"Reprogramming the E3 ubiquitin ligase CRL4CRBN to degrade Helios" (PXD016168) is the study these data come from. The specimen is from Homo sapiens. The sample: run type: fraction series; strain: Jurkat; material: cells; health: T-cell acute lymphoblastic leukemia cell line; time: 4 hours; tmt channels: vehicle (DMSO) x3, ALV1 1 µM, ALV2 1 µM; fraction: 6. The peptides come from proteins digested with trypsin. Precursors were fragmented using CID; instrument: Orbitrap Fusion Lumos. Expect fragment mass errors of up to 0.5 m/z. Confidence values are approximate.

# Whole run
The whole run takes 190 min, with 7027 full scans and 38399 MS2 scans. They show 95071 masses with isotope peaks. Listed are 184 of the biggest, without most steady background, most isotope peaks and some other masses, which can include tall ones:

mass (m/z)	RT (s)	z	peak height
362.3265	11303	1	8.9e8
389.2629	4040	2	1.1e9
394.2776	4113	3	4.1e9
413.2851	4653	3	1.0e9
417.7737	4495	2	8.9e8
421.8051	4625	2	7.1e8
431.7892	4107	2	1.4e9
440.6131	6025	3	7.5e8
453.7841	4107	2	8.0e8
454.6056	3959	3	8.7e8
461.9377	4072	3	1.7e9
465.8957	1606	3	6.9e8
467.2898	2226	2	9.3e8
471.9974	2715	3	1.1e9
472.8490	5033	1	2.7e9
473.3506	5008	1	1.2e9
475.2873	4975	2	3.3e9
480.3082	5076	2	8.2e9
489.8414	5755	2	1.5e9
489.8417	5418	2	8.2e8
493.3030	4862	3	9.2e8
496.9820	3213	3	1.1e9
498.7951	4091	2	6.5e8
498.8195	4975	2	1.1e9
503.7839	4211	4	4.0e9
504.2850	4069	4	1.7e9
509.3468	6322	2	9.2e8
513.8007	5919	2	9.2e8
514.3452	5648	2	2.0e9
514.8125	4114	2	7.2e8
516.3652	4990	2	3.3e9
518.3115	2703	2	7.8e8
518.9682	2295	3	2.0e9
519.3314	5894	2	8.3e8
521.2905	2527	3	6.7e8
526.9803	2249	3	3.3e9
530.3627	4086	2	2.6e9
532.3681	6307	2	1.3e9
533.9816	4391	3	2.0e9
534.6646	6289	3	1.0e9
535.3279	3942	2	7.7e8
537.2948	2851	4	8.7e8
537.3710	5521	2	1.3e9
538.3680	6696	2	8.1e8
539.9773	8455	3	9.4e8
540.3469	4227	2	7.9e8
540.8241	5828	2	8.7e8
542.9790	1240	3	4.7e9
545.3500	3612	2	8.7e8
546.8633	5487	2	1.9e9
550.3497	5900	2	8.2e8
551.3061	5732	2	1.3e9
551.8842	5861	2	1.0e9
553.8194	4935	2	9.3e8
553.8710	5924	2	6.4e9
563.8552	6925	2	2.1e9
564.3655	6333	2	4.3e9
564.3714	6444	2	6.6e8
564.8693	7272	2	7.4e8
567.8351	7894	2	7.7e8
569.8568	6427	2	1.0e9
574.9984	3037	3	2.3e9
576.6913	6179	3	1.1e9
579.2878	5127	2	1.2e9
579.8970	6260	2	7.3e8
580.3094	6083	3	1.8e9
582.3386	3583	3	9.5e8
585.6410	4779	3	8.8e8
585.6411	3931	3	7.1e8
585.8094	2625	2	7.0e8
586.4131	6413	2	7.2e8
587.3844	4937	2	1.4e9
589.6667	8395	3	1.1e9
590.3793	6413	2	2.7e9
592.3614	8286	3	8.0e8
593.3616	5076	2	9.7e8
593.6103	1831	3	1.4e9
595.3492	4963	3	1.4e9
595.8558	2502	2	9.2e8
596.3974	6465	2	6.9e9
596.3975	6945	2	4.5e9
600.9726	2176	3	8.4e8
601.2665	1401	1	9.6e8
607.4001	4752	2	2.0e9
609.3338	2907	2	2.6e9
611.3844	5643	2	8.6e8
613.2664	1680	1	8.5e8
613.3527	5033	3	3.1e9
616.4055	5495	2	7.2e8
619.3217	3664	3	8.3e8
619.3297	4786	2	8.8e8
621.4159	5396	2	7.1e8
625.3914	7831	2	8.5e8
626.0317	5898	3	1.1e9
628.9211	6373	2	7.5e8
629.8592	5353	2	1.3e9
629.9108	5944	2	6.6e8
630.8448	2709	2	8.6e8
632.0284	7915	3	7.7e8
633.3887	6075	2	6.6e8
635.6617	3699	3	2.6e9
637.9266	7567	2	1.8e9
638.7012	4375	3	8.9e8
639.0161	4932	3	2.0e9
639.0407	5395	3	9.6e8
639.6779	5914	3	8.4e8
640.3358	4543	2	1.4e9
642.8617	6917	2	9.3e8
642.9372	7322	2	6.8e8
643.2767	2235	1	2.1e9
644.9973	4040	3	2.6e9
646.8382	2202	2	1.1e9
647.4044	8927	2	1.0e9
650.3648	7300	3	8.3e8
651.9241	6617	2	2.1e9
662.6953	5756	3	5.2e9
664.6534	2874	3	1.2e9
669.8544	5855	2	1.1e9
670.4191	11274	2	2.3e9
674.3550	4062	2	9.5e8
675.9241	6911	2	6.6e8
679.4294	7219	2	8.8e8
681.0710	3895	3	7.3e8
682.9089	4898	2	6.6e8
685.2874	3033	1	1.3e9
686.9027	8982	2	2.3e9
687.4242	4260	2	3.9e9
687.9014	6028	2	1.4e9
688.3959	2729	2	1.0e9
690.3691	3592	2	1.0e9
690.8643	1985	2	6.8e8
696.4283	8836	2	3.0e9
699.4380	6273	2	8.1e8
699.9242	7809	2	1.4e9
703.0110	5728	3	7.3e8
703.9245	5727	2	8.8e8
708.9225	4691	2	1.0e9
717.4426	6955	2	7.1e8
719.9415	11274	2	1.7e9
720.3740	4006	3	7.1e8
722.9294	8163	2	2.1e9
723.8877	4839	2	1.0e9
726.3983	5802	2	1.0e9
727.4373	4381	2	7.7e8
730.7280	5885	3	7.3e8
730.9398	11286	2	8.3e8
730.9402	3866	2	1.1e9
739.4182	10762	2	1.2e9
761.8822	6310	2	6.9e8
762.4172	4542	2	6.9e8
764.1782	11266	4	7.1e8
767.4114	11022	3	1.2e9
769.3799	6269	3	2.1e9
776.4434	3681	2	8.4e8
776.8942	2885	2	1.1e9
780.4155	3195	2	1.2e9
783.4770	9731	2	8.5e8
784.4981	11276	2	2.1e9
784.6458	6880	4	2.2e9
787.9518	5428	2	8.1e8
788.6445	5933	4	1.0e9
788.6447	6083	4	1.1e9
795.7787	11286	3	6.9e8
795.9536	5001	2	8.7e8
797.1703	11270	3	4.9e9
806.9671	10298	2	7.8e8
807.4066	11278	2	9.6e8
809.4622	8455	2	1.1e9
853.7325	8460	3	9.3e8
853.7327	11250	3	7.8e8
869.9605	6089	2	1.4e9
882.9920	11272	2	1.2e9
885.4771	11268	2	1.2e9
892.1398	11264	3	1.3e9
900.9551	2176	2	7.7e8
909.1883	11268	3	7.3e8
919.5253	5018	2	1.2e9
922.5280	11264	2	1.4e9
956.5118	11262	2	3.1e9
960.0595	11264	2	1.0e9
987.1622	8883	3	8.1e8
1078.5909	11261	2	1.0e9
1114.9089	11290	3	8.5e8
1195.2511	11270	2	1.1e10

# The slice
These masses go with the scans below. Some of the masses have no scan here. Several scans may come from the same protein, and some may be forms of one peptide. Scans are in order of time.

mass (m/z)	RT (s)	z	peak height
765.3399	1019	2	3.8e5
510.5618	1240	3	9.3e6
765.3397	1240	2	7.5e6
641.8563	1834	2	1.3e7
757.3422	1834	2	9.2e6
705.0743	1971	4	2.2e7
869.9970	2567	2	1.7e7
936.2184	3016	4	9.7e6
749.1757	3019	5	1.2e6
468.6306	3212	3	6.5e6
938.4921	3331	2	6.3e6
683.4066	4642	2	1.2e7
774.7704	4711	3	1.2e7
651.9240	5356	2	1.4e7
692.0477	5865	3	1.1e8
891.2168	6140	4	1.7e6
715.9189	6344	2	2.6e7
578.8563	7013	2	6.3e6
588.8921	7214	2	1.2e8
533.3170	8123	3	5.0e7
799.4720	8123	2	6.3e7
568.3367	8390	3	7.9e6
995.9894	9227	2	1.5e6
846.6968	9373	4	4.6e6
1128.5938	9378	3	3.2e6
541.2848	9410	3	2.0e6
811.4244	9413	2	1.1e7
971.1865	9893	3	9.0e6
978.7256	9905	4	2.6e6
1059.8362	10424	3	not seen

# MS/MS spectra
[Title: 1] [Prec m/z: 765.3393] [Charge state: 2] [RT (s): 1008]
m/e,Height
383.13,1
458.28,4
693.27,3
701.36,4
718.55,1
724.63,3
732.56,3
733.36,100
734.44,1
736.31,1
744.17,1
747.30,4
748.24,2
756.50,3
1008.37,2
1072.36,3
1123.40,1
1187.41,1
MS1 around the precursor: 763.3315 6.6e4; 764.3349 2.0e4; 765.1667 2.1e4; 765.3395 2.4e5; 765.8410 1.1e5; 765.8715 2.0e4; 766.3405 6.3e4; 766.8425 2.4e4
Proposed peptides:
1) (tmt)-IDM(ox)SSNNGC(cam)MR | 0.45
2) (tmt)-IDMSSNNGC(cam)M(ox)R | 0.15
Peaks accounted for (first sequence):
733.36: y6-18
458.28: b2
756.50: prec-18^2+
1072.36: y9
734.44: y6-18 iso1

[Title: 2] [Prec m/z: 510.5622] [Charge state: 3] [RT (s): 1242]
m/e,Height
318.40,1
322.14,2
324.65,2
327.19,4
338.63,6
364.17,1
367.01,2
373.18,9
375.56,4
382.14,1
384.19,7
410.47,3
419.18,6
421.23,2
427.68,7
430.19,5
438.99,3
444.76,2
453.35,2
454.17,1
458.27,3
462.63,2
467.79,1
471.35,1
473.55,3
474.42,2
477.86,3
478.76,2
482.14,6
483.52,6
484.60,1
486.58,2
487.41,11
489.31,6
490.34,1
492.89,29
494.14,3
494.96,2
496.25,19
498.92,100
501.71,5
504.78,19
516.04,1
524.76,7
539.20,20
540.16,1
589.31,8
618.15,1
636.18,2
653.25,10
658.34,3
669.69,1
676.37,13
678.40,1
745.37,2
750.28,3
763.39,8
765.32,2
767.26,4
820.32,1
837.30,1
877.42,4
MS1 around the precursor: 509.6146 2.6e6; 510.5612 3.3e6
Proposed peptides:
1) (tmt)-IDMSSNNGC(cam)M(ox)R | 0.99
Peaks accounted for:
539.20: y4
496.25: b7^2+
504.78: prec-18^3+
676.37: b4
487.41: b7-18^2+
653.25: y5
373.18: b5-18^2+
589.31: b3
763.39: b5
384.19: y6^2+
524.76: b8^2+
427.68: y7^2+
482.14: y3
767.26: y6
877.42: b6
327.19: y5^2+
658.34: b4-18
750.28: y6-17
458.27: b2
540.16: y4 iso1

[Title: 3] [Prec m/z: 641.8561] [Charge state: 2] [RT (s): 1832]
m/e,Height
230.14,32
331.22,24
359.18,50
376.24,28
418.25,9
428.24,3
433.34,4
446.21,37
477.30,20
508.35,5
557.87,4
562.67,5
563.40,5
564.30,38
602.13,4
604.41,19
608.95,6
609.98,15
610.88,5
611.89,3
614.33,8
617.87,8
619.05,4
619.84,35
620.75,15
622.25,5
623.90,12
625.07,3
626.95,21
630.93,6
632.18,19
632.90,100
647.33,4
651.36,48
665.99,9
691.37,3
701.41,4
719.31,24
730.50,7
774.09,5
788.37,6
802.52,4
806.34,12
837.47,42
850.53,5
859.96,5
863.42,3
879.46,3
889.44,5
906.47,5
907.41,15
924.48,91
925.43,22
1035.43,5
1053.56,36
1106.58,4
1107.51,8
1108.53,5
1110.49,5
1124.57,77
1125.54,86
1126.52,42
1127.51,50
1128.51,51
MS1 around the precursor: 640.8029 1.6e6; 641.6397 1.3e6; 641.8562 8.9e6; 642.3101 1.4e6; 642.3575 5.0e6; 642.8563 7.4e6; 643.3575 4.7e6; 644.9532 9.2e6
Proposed peptides:
1) (tmt)-ESWSSTK(tmt) | 0.99
Peaks accounted for:
632.90: prec-18^2+
924.48: y6
359.18: b1
651.36: y4
837.47: y5
564.30: y3
446.21: b2
376.24: y1
719.31: b4
331.22: a1
925.43: y6 iso1
477.30: y2
632.18: b3
604.41: a3
907.41: b6
806.34: b5
418.25: a2
614.33: b3-18
788.37: b5-18
906.47: y6-18
889.44: b6-18
701.41: b4-18
879.46: a6
691.37: a4
428.24: b2-18

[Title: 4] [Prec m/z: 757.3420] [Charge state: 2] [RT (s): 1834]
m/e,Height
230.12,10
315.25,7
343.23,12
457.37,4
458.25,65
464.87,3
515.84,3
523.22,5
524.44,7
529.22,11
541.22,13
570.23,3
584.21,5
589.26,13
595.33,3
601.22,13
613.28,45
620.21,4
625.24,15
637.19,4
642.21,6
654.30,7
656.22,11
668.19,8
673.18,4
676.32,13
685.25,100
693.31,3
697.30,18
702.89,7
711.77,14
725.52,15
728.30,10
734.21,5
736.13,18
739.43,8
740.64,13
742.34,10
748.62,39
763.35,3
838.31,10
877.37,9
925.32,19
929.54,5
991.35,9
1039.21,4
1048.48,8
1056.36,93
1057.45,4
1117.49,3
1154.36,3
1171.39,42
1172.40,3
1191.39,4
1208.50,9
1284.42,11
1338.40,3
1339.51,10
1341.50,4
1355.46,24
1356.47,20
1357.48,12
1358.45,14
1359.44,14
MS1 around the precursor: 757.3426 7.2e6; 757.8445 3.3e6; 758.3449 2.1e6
Against scan 2, the neutral mass is about 16.00 Da lighter. Recurring here: that scan's b2, b3, b4, b5 and b6. Moved by the same mass: that scan's y4 to 523.22, y5 to 637.19.
Proposed peptides:
1) (tmt)-IDMSSNNGC(cam)MR | 0.99
Peaks accounted for:
1056.36: y9
458.25: b2
1171.39: y10
748.62: prec-18^2+
925.32: y8
589.26: b3
676.32: b4
343.23: b1
838.31: y7
1339.51: b10
1208.50: b9
991.35: b7
877.37: b6
1048.48: b8
315.25: a1
734.21: y6-17
523.22: y4
1191.39: b9-17
1057.45: y9 iso1
620.21: y5-17
637.19: y5
1172.40: y10 iso1
763.35: b5
1154.36: y10-17

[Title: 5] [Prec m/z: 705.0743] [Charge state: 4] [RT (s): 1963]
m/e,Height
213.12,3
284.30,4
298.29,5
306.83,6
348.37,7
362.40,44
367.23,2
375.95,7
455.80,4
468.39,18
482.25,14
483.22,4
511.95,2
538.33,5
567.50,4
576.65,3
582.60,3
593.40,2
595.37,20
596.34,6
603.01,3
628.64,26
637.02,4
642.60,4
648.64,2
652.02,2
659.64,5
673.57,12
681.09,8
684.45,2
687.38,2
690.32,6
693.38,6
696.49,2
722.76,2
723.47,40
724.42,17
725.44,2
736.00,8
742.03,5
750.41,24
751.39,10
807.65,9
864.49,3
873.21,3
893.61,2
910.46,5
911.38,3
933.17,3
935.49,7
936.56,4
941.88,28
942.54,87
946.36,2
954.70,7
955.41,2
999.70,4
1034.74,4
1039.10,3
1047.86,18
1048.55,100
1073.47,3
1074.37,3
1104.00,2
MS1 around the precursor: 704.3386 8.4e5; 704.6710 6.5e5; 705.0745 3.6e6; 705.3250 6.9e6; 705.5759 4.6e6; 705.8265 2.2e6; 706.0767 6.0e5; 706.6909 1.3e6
Proposed peptides:
1) (tmt)-HDLQPDPGDGTHSSAYC(cam)PDYTVR | 0.99
Peaks accounted for:
362.40: b4^2+
723.47: b4
941.88: y17^2+
628.64: y17^3+
750.41: y6
595.37: b3
468.39: b6^2+
1047.86: y19^2+
724.42: b4 iso1
482.25: b2
673.57: b11-17^2+
751.39: y6 iso1
807.65: y14^2+
935.49: b6
596.34: b3 iso1
910.46: y7
538.33: y4
936.56: b6 iso1
483.22: b2 iso1
1073.47: y8
911.38: y7 iso1
367.23: b1

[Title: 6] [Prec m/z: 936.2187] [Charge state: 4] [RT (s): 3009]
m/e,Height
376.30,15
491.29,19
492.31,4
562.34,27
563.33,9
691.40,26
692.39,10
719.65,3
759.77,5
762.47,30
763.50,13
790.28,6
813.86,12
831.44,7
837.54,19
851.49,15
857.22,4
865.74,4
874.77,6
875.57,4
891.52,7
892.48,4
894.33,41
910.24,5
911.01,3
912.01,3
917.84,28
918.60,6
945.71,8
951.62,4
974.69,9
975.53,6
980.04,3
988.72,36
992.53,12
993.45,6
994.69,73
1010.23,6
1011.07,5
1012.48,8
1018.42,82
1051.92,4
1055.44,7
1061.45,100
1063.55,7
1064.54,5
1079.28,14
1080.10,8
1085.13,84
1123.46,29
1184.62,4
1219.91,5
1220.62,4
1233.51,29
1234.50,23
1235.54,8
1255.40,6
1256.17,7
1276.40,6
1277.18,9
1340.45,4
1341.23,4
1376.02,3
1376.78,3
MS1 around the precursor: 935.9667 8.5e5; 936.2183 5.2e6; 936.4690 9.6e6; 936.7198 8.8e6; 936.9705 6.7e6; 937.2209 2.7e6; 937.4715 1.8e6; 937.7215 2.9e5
Proposed peptides:
1) (tmt)-DSASQGTGQGDPGPAAGHHAQPLALQATEAEADK(tmt) | 0.99
Peaks accounted for:
1061.45: b9
762.47: y5
1233.51: b11
917.84: b27^3+
562.34: y3
691.40: y4
1234.50: b11 iso1
491.29: y2
851.49: b25^3+
376.30: y1
1079.28: b21^2+
763.50: y5 iso1
813.86: b16^2+ or b24^3+
992.53: y7
692.39: y4 iso1
563.33: y3 iso1
1063.55: y8
891.52: y6
1255.40: y23^2+
993.45: y7 iso1
1064.54: y8 iso1
892.48: y6 iso1
1341.23: y25^2+
492.31: y2 iso1

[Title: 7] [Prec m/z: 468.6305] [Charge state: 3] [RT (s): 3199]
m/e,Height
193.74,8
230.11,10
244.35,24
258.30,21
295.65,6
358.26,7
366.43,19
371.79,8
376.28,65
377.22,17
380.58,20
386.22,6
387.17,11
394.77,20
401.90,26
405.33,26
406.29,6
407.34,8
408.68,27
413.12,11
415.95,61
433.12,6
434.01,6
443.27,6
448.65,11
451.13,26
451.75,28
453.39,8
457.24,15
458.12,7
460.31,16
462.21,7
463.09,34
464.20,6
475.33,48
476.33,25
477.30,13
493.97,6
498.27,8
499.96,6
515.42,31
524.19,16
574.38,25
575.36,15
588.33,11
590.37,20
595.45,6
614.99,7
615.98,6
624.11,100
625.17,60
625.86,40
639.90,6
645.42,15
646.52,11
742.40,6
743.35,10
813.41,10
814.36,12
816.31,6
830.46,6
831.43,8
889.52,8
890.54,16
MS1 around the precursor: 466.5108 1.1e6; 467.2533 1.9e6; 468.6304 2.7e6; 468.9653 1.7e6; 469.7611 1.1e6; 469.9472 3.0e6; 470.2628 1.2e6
Proposed peptides:
1) (tmt)-REPFAVVK(tmt) | 0.99
Peaks accounted for:
376.28: y1
415.95: b5^2+
475.33: y2
574.38: y3
258.30: b2^2+
380.58: b4^2+
377.22: y1 iso1
645.42: y4
193.74: b1^2+
889.52: y6
498.27: b2-17
742.40: b4-17
595.45: b3-17
830.46: b5
386.22: b1

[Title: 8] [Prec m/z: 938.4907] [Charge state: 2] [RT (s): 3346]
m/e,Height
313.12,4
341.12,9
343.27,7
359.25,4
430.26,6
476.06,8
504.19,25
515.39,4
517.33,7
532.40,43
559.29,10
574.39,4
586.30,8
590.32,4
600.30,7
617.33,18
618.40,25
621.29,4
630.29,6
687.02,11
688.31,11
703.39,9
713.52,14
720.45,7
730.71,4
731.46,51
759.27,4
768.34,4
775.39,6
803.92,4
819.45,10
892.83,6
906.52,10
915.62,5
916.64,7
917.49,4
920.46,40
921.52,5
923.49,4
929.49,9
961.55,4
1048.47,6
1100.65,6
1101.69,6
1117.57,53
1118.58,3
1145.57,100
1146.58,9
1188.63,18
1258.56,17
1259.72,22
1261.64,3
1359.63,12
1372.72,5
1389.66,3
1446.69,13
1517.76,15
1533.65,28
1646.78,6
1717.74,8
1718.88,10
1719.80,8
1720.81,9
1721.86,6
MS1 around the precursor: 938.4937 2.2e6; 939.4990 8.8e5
Proposed peptides:
1) (tmt)-LSSTLPSSVC(cam)QQPSR | 0.99
Peaks accounted for:
1145.57: y10
731.46: b5
1533.65: y14
618.40: b4
1258.56: y11
1517.76: b12
713.52: b5-18
1446.69: y13
1359.63: y12
341.12: y3-18
1146.58: y10 iso1
929.49: prec-18^2+
703.39: a5
600.30: b4-18
517.33: b3
343.27: b1
1048.47: y9
430.26: b2
775.39: y6
1372.72: b11-17
915.62: b7
590.32: a4
961.55: y8
359.25: y3
1389.66: b11
1261.64: b10

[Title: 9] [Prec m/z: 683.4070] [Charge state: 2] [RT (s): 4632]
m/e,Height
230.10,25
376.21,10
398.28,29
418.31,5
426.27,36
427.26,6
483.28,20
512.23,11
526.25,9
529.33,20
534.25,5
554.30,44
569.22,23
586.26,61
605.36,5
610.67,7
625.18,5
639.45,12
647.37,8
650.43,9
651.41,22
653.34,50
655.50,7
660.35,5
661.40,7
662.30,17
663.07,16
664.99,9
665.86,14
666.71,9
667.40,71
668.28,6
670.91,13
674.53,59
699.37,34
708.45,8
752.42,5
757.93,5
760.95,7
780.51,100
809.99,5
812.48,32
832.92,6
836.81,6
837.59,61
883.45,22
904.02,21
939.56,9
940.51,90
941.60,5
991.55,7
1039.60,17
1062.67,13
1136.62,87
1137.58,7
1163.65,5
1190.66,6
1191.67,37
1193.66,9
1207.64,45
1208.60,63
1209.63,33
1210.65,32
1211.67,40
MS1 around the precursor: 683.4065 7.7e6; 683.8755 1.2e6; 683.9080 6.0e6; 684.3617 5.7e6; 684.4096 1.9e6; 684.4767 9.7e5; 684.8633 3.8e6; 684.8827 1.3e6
Proposed peptides:
1) (tmt)-PVGALLGPGAER | 0.99
Peaks accounted for:
780.51: b6
940.51: y10
667.40: b5
837.59: b7
586.26: y6
674.53: prec-18^2+
554.30: b4
1191.67: b11
426.27: b2
699.37: y7
812.48: y8
398.28: a2
569.22: y6-17
883.45: y9
483.28: b3
529.33: y5
1039.60: y11
1062.67: b10
639.45: a5
512.23: y5-17
650.43: b5-17
526.25: a4
991.55: b9
427.26: b2 iso1
668.28: b5 iso1
752.42: a6
941.60: y10 iso1
1163.65: a11

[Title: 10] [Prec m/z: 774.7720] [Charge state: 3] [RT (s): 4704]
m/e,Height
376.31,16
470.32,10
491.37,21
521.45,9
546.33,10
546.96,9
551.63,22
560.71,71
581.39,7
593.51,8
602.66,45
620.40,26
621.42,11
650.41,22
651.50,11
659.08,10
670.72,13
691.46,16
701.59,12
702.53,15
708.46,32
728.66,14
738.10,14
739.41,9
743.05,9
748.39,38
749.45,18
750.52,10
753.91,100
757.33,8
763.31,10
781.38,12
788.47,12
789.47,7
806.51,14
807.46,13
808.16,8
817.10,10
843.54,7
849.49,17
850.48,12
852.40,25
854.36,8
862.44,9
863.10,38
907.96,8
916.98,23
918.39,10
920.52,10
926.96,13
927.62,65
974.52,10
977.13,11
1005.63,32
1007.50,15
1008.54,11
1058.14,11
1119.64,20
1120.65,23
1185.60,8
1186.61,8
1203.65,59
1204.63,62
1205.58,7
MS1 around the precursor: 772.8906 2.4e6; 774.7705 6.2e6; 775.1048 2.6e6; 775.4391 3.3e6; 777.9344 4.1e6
Proposed peptides:
1) SLIGVEYK(tmt)PVSATGAEDK(tmt) | 0.99
Peaks accounted for:
560.71: b8^2+
1203.65: y10
602.66: y10^2+
748.39: y5
708.46: y16^3+
620.40: y3
491.37: y2
1119.64: b8
749.45: y5 iso1
849.49: y6
376.31: y1
691.46: y4
1007.50: y8
728.66: b12-18^2+
926.96: y13^2+
670.72: y15^3+
850.48: y6 iso1
1008.54: y8 iso1
621.42: y3 iso1
920.52: y7
470.32: b5
862.44: y12^2+
1186.61: y10-17
1185.60: y10-18
593.51: y10-18^2+
581.39: b6-18

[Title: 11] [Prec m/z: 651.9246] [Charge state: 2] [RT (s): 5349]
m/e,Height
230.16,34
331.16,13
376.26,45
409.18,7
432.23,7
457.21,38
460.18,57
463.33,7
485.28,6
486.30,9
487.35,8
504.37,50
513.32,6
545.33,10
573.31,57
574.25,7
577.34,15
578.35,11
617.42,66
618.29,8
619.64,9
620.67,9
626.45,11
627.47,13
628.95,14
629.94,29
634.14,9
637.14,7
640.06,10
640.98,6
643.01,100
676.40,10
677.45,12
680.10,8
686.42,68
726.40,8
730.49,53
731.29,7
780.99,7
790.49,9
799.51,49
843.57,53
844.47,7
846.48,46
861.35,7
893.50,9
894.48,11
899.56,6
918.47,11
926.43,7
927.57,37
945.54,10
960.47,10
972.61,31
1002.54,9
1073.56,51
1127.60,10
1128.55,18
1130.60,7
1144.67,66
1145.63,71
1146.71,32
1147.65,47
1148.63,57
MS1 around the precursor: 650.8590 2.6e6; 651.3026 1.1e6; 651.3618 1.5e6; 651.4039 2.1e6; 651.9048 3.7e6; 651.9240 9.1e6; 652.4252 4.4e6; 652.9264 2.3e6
Proposed peptides:
1) (tmt)-TELLLQK(tmt) | 0.99
Peaks accounted for:
643.01: prec-18^2+
686.42: b4
617.42: y3
460.18: b2
573.31: b3
843.57: y5
730.49: y4
504.37: y2
799.51: b5
376.26: y1
927.57: b6
972.61: y6
331.16: b1
545.33: a3
486.30: y2-18
618.29: y3 iso1
844.47: y5 iso1
574.25: b3 iso1
432.23: a2
899.56: a6

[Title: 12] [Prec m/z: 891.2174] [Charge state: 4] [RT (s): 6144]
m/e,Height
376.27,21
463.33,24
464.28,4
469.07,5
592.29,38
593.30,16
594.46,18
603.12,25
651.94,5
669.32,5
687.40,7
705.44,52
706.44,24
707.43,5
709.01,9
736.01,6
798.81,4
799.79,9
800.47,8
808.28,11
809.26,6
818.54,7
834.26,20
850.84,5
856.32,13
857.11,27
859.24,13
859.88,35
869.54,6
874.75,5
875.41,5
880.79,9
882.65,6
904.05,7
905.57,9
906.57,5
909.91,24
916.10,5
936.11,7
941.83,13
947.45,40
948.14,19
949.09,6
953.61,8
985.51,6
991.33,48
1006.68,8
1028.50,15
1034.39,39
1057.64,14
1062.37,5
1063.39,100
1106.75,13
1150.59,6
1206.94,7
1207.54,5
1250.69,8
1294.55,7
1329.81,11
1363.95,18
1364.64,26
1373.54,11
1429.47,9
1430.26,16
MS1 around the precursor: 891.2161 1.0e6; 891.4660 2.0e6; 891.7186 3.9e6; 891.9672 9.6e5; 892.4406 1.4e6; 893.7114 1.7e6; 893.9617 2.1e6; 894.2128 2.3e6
Proposed peptides:
1) TGQEYK(tmt)PGNPPAEIGQNISSNSSASILESK(tmt) | 0.90
Peaks accounted for:
705.44: y4
592.29: y3
603.12: b9^2+
706.44: y4 iso1
463.33: y2
376.27: y1
593.30: y3 iso1
856.32: b14^2+
1429.47: b26^2+
905.57: y6
799.79: b13^2+
800.47: y5-18
687.40: y4-18
818.54: y5
1150.59: y9
906.57: y6 iso1
464.28: y2 iso1

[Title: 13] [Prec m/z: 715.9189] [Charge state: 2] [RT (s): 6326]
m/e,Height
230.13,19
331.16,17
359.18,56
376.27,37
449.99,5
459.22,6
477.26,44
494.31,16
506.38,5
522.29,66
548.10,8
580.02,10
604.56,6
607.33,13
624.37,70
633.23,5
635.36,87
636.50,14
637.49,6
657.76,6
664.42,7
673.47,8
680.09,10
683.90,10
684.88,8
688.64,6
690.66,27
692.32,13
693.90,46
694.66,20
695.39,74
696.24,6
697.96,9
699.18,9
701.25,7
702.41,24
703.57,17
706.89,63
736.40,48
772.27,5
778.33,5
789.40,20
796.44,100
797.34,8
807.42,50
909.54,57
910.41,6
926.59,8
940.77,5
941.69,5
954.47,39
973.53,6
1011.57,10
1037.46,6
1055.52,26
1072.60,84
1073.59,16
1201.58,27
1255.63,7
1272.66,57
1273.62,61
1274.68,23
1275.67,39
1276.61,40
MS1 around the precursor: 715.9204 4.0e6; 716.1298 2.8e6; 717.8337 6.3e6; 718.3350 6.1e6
Proposed peptides:
1) (tmt)-EYLTAFTK(tmt) | 0.99
Peaks accounted for:
796.44: y5
635.36: b3
1072.60: y7
695.39: y4
624.37: y3
522.29: b2
706.89: prec-18^2+
909.54: y6
359.18: b1
807.42: b5
736.40: b4
477.26: y2
954.47: b6
376.27: y1
1055.52: b7
789.40: b5-18
331.16: a1
1073.59: y7 iso1
494.31: a2
636.50: b3 iso1
607.33: a3 or y3-17
797.34: y5 iso1
910.41: y6 iso1
696.24: y4 iso1
1037.46: b7-18
459.22: y2-18
778.33: y5-18

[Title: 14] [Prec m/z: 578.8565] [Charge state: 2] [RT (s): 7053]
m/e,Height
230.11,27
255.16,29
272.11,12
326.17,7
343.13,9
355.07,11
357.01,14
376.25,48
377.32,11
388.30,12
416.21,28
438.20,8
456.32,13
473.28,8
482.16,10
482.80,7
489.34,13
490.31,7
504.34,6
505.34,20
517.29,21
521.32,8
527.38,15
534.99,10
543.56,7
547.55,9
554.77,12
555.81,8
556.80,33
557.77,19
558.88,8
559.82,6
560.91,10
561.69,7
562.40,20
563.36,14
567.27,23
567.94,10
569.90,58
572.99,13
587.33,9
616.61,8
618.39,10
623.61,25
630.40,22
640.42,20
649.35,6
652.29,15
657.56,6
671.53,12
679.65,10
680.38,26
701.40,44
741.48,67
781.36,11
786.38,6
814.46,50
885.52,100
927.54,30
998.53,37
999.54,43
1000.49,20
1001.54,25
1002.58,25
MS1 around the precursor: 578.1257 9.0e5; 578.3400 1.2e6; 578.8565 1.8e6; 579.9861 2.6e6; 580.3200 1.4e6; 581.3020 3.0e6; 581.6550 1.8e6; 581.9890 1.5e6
Proposed peptides:
1) (tmt)-WTLALAPR | 0.99
Peaks accounted for:
885.52: b6
741.48: y7
569.90: prec-18^2+
814.46: b5
701.40: b4
255.16: y2-17
416.21: b1
630.40: b3
517.29: b2
640.42: y6
527.38: y5
489.34: a2
456.32: y4
388.30: a1
272.11: y2
343.13: y3
326.17: y3-17

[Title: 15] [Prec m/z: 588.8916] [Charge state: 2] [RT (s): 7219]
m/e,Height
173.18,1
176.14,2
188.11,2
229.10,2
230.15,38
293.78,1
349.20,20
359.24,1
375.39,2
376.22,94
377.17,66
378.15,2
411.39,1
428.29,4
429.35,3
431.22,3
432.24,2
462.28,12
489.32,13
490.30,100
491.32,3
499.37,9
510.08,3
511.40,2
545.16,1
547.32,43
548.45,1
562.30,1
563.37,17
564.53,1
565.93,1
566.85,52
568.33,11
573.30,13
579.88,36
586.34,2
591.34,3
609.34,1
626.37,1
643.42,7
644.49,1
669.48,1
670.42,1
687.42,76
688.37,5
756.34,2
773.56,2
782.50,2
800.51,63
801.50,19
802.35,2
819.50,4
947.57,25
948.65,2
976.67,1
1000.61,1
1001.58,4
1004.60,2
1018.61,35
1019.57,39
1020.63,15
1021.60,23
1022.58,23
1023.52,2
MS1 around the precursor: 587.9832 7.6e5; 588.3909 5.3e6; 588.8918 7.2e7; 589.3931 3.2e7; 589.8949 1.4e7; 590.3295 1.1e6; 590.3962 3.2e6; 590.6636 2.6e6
Proposed peptides: no peptide assigned

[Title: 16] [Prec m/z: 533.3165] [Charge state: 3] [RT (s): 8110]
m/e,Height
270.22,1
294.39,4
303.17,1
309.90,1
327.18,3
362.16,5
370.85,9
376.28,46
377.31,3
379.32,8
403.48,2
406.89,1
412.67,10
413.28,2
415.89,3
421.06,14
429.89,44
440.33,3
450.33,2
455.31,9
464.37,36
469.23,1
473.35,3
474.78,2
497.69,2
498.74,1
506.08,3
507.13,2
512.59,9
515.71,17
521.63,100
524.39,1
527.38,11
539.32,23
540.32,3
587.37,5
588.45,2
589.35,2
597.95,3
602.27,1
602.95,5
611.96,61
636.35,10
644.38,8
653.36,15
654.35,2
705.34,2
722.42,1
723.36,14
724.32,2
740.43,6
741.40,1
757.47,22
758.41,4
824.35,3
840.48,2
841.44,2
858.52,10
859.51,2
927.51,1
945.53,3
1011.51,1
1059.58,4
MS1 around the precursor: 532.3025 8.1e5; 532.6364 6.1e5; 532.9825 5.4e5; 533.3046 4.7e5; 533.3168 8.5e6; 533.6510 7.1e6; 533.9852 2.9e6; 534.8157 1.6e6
Proposed peptides:
1) (tmt)-PIFGLTSNYK(tmt) | 0.99
Peaks accounted for:
521.63: b8-18^2+
611.96: b9^2+
376.28: y1
429.89: b6^2+
464.37: b7-18^2+
539.32: y2
757.47: b5
653.36: y3
723.36: y4-17
421.06: y5^2+ or b6-18^2+
527.38: prec-18^3+
858.52: b6
636.35: y9^2+ or y3-17
412.67: y5-17^2+ or y5-18^2+
379.32: b5^2+
644.38: b4
740.43: y4
587.37: b3
602.95: b9-18^2+
758.41: b5 iso1
1059.58: b8
473.35: b7^2+
377.31: y1 iso1
945.53: b7
327.18: b1
440.33: b2
540.32: y2 iso1
724.32: y4-17 iso1
654.35: y3 iso1
859.51: b6 iso1
588.45: b3 iso1
1011.51: y7
741.40: y4 iso1

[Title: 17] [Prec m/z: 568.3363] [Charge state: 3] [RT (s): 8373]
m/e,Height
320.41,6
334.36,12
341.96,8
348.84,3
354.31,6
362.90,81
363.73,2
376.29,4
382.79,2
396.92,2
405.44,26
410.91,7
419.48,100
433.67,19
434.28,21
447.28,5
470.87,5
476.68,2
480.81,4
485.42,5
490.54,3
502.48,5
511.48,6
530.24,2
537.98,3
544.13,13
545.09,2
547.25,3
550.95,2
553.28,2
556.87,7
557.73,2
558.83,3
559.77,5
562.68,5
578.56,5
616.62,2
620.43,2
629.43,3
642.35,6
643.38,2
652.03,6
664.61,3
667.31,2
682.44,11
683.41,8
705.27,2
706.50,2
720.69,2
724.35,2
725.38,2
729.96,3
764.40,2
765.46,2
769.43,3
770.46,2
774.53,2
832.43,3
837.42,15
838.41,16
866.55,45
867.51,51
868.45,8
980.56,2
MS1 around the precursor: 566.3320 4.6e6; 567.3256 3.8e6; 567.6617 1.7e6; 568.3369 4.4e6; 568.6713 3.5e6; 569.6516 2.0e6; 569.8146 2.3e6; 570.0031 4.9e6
Proposed peptides:
1) (tmt)-WNHGLPSPLLLAR | 0.99
Peaks accounted for:
419.48: b5^2+
362.90: b4^2+
866.55: y8
433.67: y8^2+
837.42: b5
334.36: b3^2+
682.44: y6
769.43: y7
667.31: b3
724.35: b4
530.24: b2

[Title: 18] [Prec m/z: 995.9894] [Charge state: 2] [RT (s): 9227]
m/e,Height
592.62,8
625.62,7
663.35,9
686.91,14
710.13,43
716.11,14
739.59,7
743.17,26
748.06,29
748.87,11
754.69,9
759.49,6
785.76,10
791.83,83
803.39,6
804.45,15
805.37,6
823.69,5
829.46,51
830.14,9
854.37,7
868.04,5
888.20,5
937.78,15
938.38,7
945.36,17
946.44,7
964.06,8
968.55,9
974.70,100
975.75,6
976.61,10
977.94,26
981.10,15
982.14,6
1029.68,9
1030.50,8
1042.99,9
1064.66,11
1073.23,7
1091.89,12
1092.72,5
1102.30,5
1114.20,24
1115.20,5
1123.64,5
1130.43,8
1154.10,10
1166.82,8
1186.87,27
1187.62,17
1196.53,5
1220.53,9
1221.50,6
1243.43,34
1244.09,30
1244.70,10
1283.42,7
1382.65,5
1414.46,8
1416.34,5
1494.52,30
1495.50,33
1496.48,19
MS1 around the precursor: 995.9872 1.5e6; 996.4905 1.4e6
Proposed peptides: unknown

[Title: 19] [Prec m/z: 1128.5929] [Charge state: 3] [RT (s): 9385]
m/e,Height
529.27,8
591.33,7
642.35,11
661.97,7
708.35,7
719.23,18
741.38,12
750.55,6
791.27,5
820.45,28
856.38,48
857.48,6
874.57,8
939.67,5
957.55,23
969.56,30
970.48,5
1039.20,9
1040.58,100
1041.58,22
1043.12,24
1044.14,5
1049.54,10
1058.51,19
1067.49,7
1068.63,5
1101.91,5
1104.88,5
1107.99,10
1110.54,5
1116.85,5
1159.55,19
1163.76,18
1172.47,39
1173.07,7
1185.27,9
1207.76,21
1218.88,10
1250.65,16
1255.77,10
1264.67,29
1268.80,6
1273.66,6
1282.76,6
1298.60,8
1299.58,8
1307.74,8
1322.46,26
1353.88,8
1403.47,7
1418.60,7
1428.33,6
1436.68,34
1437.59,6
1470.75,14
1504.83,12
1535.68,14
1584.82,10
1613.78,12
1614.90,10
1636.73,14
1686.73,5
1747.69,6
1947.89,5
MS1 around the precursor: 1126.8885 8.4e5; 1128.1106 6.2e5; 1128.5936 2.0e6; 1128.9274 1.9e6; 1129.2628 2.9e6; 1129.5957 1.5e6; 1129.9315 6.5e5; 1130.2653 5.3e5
Proposed peptides:
1) (tmt)-GNQLVDLAPLGYNYTVNYTTHTQTNK(tmt) | 0.99
Peaks accounted for:
1040.58: b8
856.38: b6
1172.47: y18^2+
1436.68: y10
969.56: b7
1264.67: y20^2+
820.45: y5
1322.46: y21^2+ or y9
957.55: y6 or y14^2+
1041.58: b8 iso1
1058.51: y7
1159.55: y8
1163.76: b19^2+ or y18-18^2+
719.23: y4 or y10^2+
1250.65: b10
1535.68: y11
1470.75: b12
1636.73: y12
1504.83: b25^2+
741.38: b5
642.35: b4
1255.77: y20-18^2+
1584.82: b13
1039.20: y15^2+
1307.74: b11
874.57: b14^2+
529.27: b3
1418.60: y10-18
1067.49: y16^2+
591.33: y3
661.97: y9^2+
857.48: b6 iso1
1428.33: y23^2+
1437.59: y10 iso1
1273.66: b21-18^2+
1282.76: b21^2+
1947.89: b16
970.48: b7 iso1

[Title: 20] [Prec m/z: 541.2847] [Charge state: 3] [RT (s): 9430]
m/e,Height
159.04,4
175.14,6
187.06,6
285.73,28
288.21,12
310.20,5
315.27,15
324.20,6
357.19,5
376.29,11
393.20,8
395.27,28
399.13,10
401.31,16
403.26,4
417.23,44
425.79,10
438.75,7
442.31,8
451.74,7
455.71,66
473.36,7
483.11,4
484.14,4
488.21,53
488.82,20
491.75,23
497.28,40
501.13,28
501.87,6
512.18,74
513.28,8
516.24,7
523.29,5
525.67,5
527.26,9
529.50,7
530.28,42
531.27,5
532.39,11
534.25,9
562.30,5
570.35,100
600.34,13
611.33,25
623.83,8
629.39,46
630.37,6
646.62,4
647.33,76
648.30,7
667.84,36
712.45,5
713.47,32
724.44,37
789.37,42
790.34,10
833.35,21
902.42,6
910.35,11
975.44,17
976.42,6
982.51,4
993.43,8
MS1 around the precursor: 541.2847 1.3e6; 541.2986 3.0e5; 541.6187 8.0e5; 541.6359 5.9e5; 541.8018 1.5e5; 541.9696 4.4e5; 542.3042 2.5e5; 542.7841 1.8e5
Proposed peptides:
1) (tmt)-GC(cam)SLWC(cam)VELIR | 0.99
Peaks accounted for:
647.33: b4
488.21: y7^2+
629.39: y5
417.23: b5^2+
789.37: y6
530.28: y4
497.28: b6^2+
724.44: b10^2+
667.84: b9^2+
395.27: y6^2+
611.33: b8^2+ or y5-18
833.35: b5
975.44: y7
401.31: y3
315.27: y5^2+
288.21: y2
790.34: y6 iso1
534.25: b3
993.43: b6
516.24: b3-18
648.30: b4 iso1
175.14: y1
630.37: y5 iso1
976.42: y7 iso1
531.27: y4 iso1
159.04: imm. W

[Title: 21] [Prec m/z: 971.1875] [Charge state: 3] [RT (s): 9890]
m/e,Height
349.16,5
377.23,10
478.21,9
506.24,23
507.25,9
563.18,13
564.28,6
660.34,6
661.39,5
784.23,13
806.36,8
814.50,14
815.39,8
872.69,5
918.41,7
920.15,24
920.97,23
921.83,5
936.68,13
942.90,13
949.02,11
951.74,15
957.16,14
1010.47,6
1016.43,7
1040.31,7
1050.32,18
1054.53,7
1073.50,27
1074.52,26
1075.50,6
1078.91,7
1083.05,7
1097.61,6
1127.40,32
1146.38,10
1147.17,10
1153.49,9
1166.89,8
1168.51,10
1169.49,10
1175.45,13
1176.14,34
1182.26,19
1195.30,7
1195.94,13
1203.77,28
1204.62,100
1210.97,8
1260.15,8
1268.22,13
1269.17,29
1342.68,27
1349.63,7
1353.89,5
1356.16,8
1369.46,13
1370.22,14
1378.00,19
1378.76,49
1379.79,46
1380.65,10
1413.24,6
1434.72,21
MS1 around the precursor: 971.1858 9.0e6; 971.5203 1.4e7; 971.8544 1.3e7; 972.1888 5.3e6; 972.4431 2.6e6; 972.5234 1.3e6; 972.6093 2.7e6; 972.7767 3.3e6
Proposed peptides:
1) (tmt)-FEGPPGPVGTPLR(me2)FEGPIGQAGGGGFR | 0.85
Peaks accounted for:
1378.76: b12
1379.79: b12 iso1
1203.77: y25^2+
1073.50: y12
920.15: b15^2+
506.24: b2
951.74: y19^2+
814.50: b6
1175.45: y24^2+
1369.46: b26^2+
1268.22: y26^2+
563.18: b3
1168.51: b10
1146.38: b20^2+
377.23: b1
507.25: b2 iso1
478.21: a2
815.39: b6 iso1
806.36: y9
1016.43: y11
1349.63: y14
660.34: b4
1010.47: b8
564.28: b3 iso1
349.16: a1
872.69: y17^2+

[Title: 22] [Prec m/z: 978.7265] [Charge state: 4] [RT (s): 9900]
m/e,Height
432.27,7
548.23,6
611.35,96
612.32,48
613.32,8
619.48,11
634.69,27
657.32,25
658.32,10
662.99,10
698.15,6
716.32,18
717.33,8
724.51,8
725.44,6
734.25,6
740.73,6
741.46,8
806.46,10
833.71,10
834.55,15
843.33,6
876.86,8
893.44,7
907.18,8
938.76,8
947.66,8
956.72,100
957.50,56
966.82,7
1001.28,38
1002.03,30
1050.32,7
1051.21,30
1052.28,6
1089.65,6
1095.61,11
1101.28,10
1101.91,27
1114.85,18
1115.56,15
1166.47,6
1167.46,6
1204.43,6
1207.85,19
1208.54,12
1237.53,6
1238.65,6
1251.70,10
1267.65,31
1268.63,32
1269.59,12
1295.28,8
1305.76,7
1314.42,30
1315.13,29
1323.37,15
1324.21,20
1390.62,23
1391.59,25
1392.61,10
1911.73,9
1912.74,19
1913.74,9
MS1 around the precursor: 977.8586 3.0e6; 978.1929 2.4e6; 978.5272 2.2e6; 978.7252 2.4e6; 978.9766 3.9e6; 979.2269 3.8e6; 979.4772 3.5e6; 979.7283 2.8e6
Proposed peptides:
1) (tmt)-TTPNYSSGEASSSWQVPSSFESVPSSGSQLPPLER | 0.90
Peaks accounted for:
956.72: b16^2+
611.35: y5
612.32: y5 iso1
1001.28: y19^2+
1267.65: y12
1314.42: b23-18^2+
634.69: y12^2+
1207.85: y22^2+
1114.85: y21^2+
834.55: y7-18
1323.37: b23^2+
619.48: b10^2+
806.46: b5
662.99: b11^2+
1911.73: b16
724.51: y6
893.44: b6
432.27: b2
1237.53: b10
1166.47: b9

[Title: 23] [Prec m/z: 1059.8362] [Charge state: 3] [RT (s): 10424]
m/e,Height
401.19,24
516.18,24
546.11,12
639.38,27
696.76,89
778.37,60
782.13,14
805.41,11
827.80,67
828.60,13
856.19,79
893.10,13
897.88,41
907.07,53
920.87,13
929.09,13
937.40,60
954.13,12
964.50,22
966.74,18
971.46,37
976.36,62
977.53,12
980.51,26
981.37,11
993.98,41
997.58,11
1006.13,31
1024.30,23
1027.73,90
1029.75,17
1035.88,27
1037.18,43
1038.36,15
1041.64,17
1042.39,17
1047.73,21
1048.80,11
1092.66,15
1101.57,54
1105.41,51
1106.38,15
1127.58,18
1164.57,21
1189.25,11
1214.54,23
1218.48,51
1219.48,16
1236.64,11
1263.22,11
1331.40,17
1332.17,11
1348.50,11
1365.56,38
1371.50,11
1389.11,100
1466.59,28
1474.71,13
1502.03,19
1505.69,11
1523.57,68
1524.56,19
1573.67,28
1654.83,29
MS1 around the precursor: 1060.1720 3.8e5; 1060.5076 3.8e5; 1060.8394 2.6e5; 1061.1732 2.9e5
Proposed peptides:
1) (tmt)-K(tmt)FAPEMDDYVGTFLEGC(cam)QDDPER | 0.99
Peaks accounted for:
1389.11: b20^2+
696.76: b8^2+
856.19: b11^2+
1523.57: y13
827.80: b10^2+
976.36: y8
778.37: b9^2+
1101.57: b15^2+
907.07: b12^2+
1105.41: y9
1218.48: y10
1037.18: b14^2+
1365.56: y11
971.46: b13-18^2+
1654.83: b10
1466.59: y12
639.38: b7^2+
980.51: b13^2+
516.18: y4
401.19: y3
1502.03: b22^2+
1524.56: y13 iso1
1219.48: y10 iso1
1092.66: b15-18^2+
1106.38: y9 iso1
977.53: y8 iso1
805.41: b3
1348.50: y11-17

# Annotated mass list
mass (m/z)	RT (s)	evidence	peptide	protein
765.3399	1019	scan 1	(tmt)-IDM(ox)SSNNGC(cam)MR (only a guess)	EPRS1, if the peptide is right
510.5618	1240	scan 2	(tmt)-IDMSSNNGC(cam)M(ox)R	EPRS1
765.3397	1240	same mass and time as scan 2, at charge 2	(tmt)-IDMSSNNGC(cam)M(ox)R	EPRS1
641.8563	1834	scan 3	(tmt)-ESWSSTK(tmt)	PCF11
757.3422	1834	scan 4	(tmt)-IDMSSNNGC(cam)MR	EPRS1
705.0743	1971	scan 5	(tmt)-HDLQPDPGDGTHSSAYC(cam)PDYTVR	CNNM3
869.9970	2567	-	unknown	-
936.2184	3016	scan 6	(tmt)-DSASQGTGQGDPGPAAGHHAQPLALQATEAEADK(tmt)	CEP152
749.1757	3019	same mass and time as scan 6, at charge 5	(tmt)-DSASQGTGQGDPGPAAGHHAQPLALQATEAEADK(tmt)	CEP152
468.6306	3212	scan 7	(tmt)-REPFAVVK(tmt)	AMBRA1
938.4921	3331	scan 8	(tmt)-LSSTLPSSVC(cam)QQPSR	CEP152
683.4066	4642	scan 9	(tmt)-PVGALLGPGAER	CDYL
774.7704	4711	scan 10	SLIGVEYK(tmt)PVSATGAEDK(tmt)	EPRS1
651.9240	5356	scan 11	(tmt)-TELLLQK(tmt)	CEP152
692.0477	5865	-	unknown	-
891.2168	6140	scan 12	TGQEYK(tmt)PGNPPAEIGQNISSNSSASILESK(tmt)	EPRS1
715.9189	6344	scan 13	(tmt)-EYLTAFTK(tmt)	PCF11
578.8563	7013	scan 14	(tmt)-WTLALAPR	CNNM3
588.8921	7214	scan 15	unknown	-
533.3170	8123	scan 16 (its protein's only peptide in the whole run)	(tmt)-PIFGLTSNYK(tmt)	IWS1 (rests on one peptide)
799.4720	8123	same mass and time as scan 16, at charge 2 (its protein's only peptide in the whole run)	(tmt)-PIFGLTSNYK(tmt)	IWS1 (rests on one peptide)
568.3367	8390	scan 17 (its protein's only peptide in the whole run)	(tmt)-WNHGLPSPLLLAR	TAF1C (rests on one peptide)
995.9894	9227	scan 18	unknown	-
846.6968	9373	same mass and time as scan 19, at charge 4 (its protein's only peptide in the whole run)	(tmt)-GNQLVDLAPLGYNYTVNYTTHTQTNK(tmt)	DTX2 (rests on one peptide)
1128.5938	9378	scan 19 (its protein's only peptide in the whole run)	(tmt)-GNQLVDLAPLGYNYTVNYTTHTQTNK(tmt)	DTX2 (rests on one peptide)
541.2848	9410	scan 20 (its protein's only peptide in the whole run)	(tmt)-GC(cam)SLWC(cam)VELIR	QNG1 (rests on one peptide)
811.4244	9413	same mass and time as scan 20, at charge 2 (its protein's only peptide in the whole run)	(tmt)-GC(cam)SLWC(cam)VELIR	QNG1 (rests on one peptide)
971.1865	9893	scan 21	(tmt)-FEGPPGPVGTPLR(me2)FEGPIGQAGGGGFR	PCF11
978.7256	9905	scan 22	(tmt)-TTPNYSSGEASSSWQVPSSFESVPSSGSQLPPLER	AMBRA1
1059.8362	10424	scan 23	(tmt)-K(tmt)FAPEMDDYVGTFLEGC(cam)QDDPER	MYBBP1A

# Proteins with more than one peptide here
- Scans 2, 4, 10 and 12: 3 peptides of Bifunctional glutamate/proline--tRNA ligase (EPRS1, P07814). These scans cover residues 342-352, 795-824 and 944-961 of its 1512 residues. Scan 1 may belong here too.
- Scans 3, 13 and 21: 3 peptides of Pre-mRNA cleavage complex 2 protein Pcf11 (PCF11, O94913). These scans cover residues 87-94, 623-629 and 821-847 of its 1555 residues.
- Scans 5 and 14: 2 peptides of Metal transporter CNNM3 (CNNM3, Q8NE01). These scans cover residues 247-254 and 609-631 of its 707 residues.
- Scans 6, 8 and 11: 3 peptides of Centrosomal protein of 152 kDa (CEP152, O94986). These scans cover residues 1006-1012, 1124-1157 and 1674-1688 of its 1710 residues.
- Scans 7 and 22: 2 peptides of Activating molecule in BECN1-regulated autophagy protein 1 (AMBRA1, Q9C0C7). These scans cover residues 168-175 and 587-621 of its 1298 residues.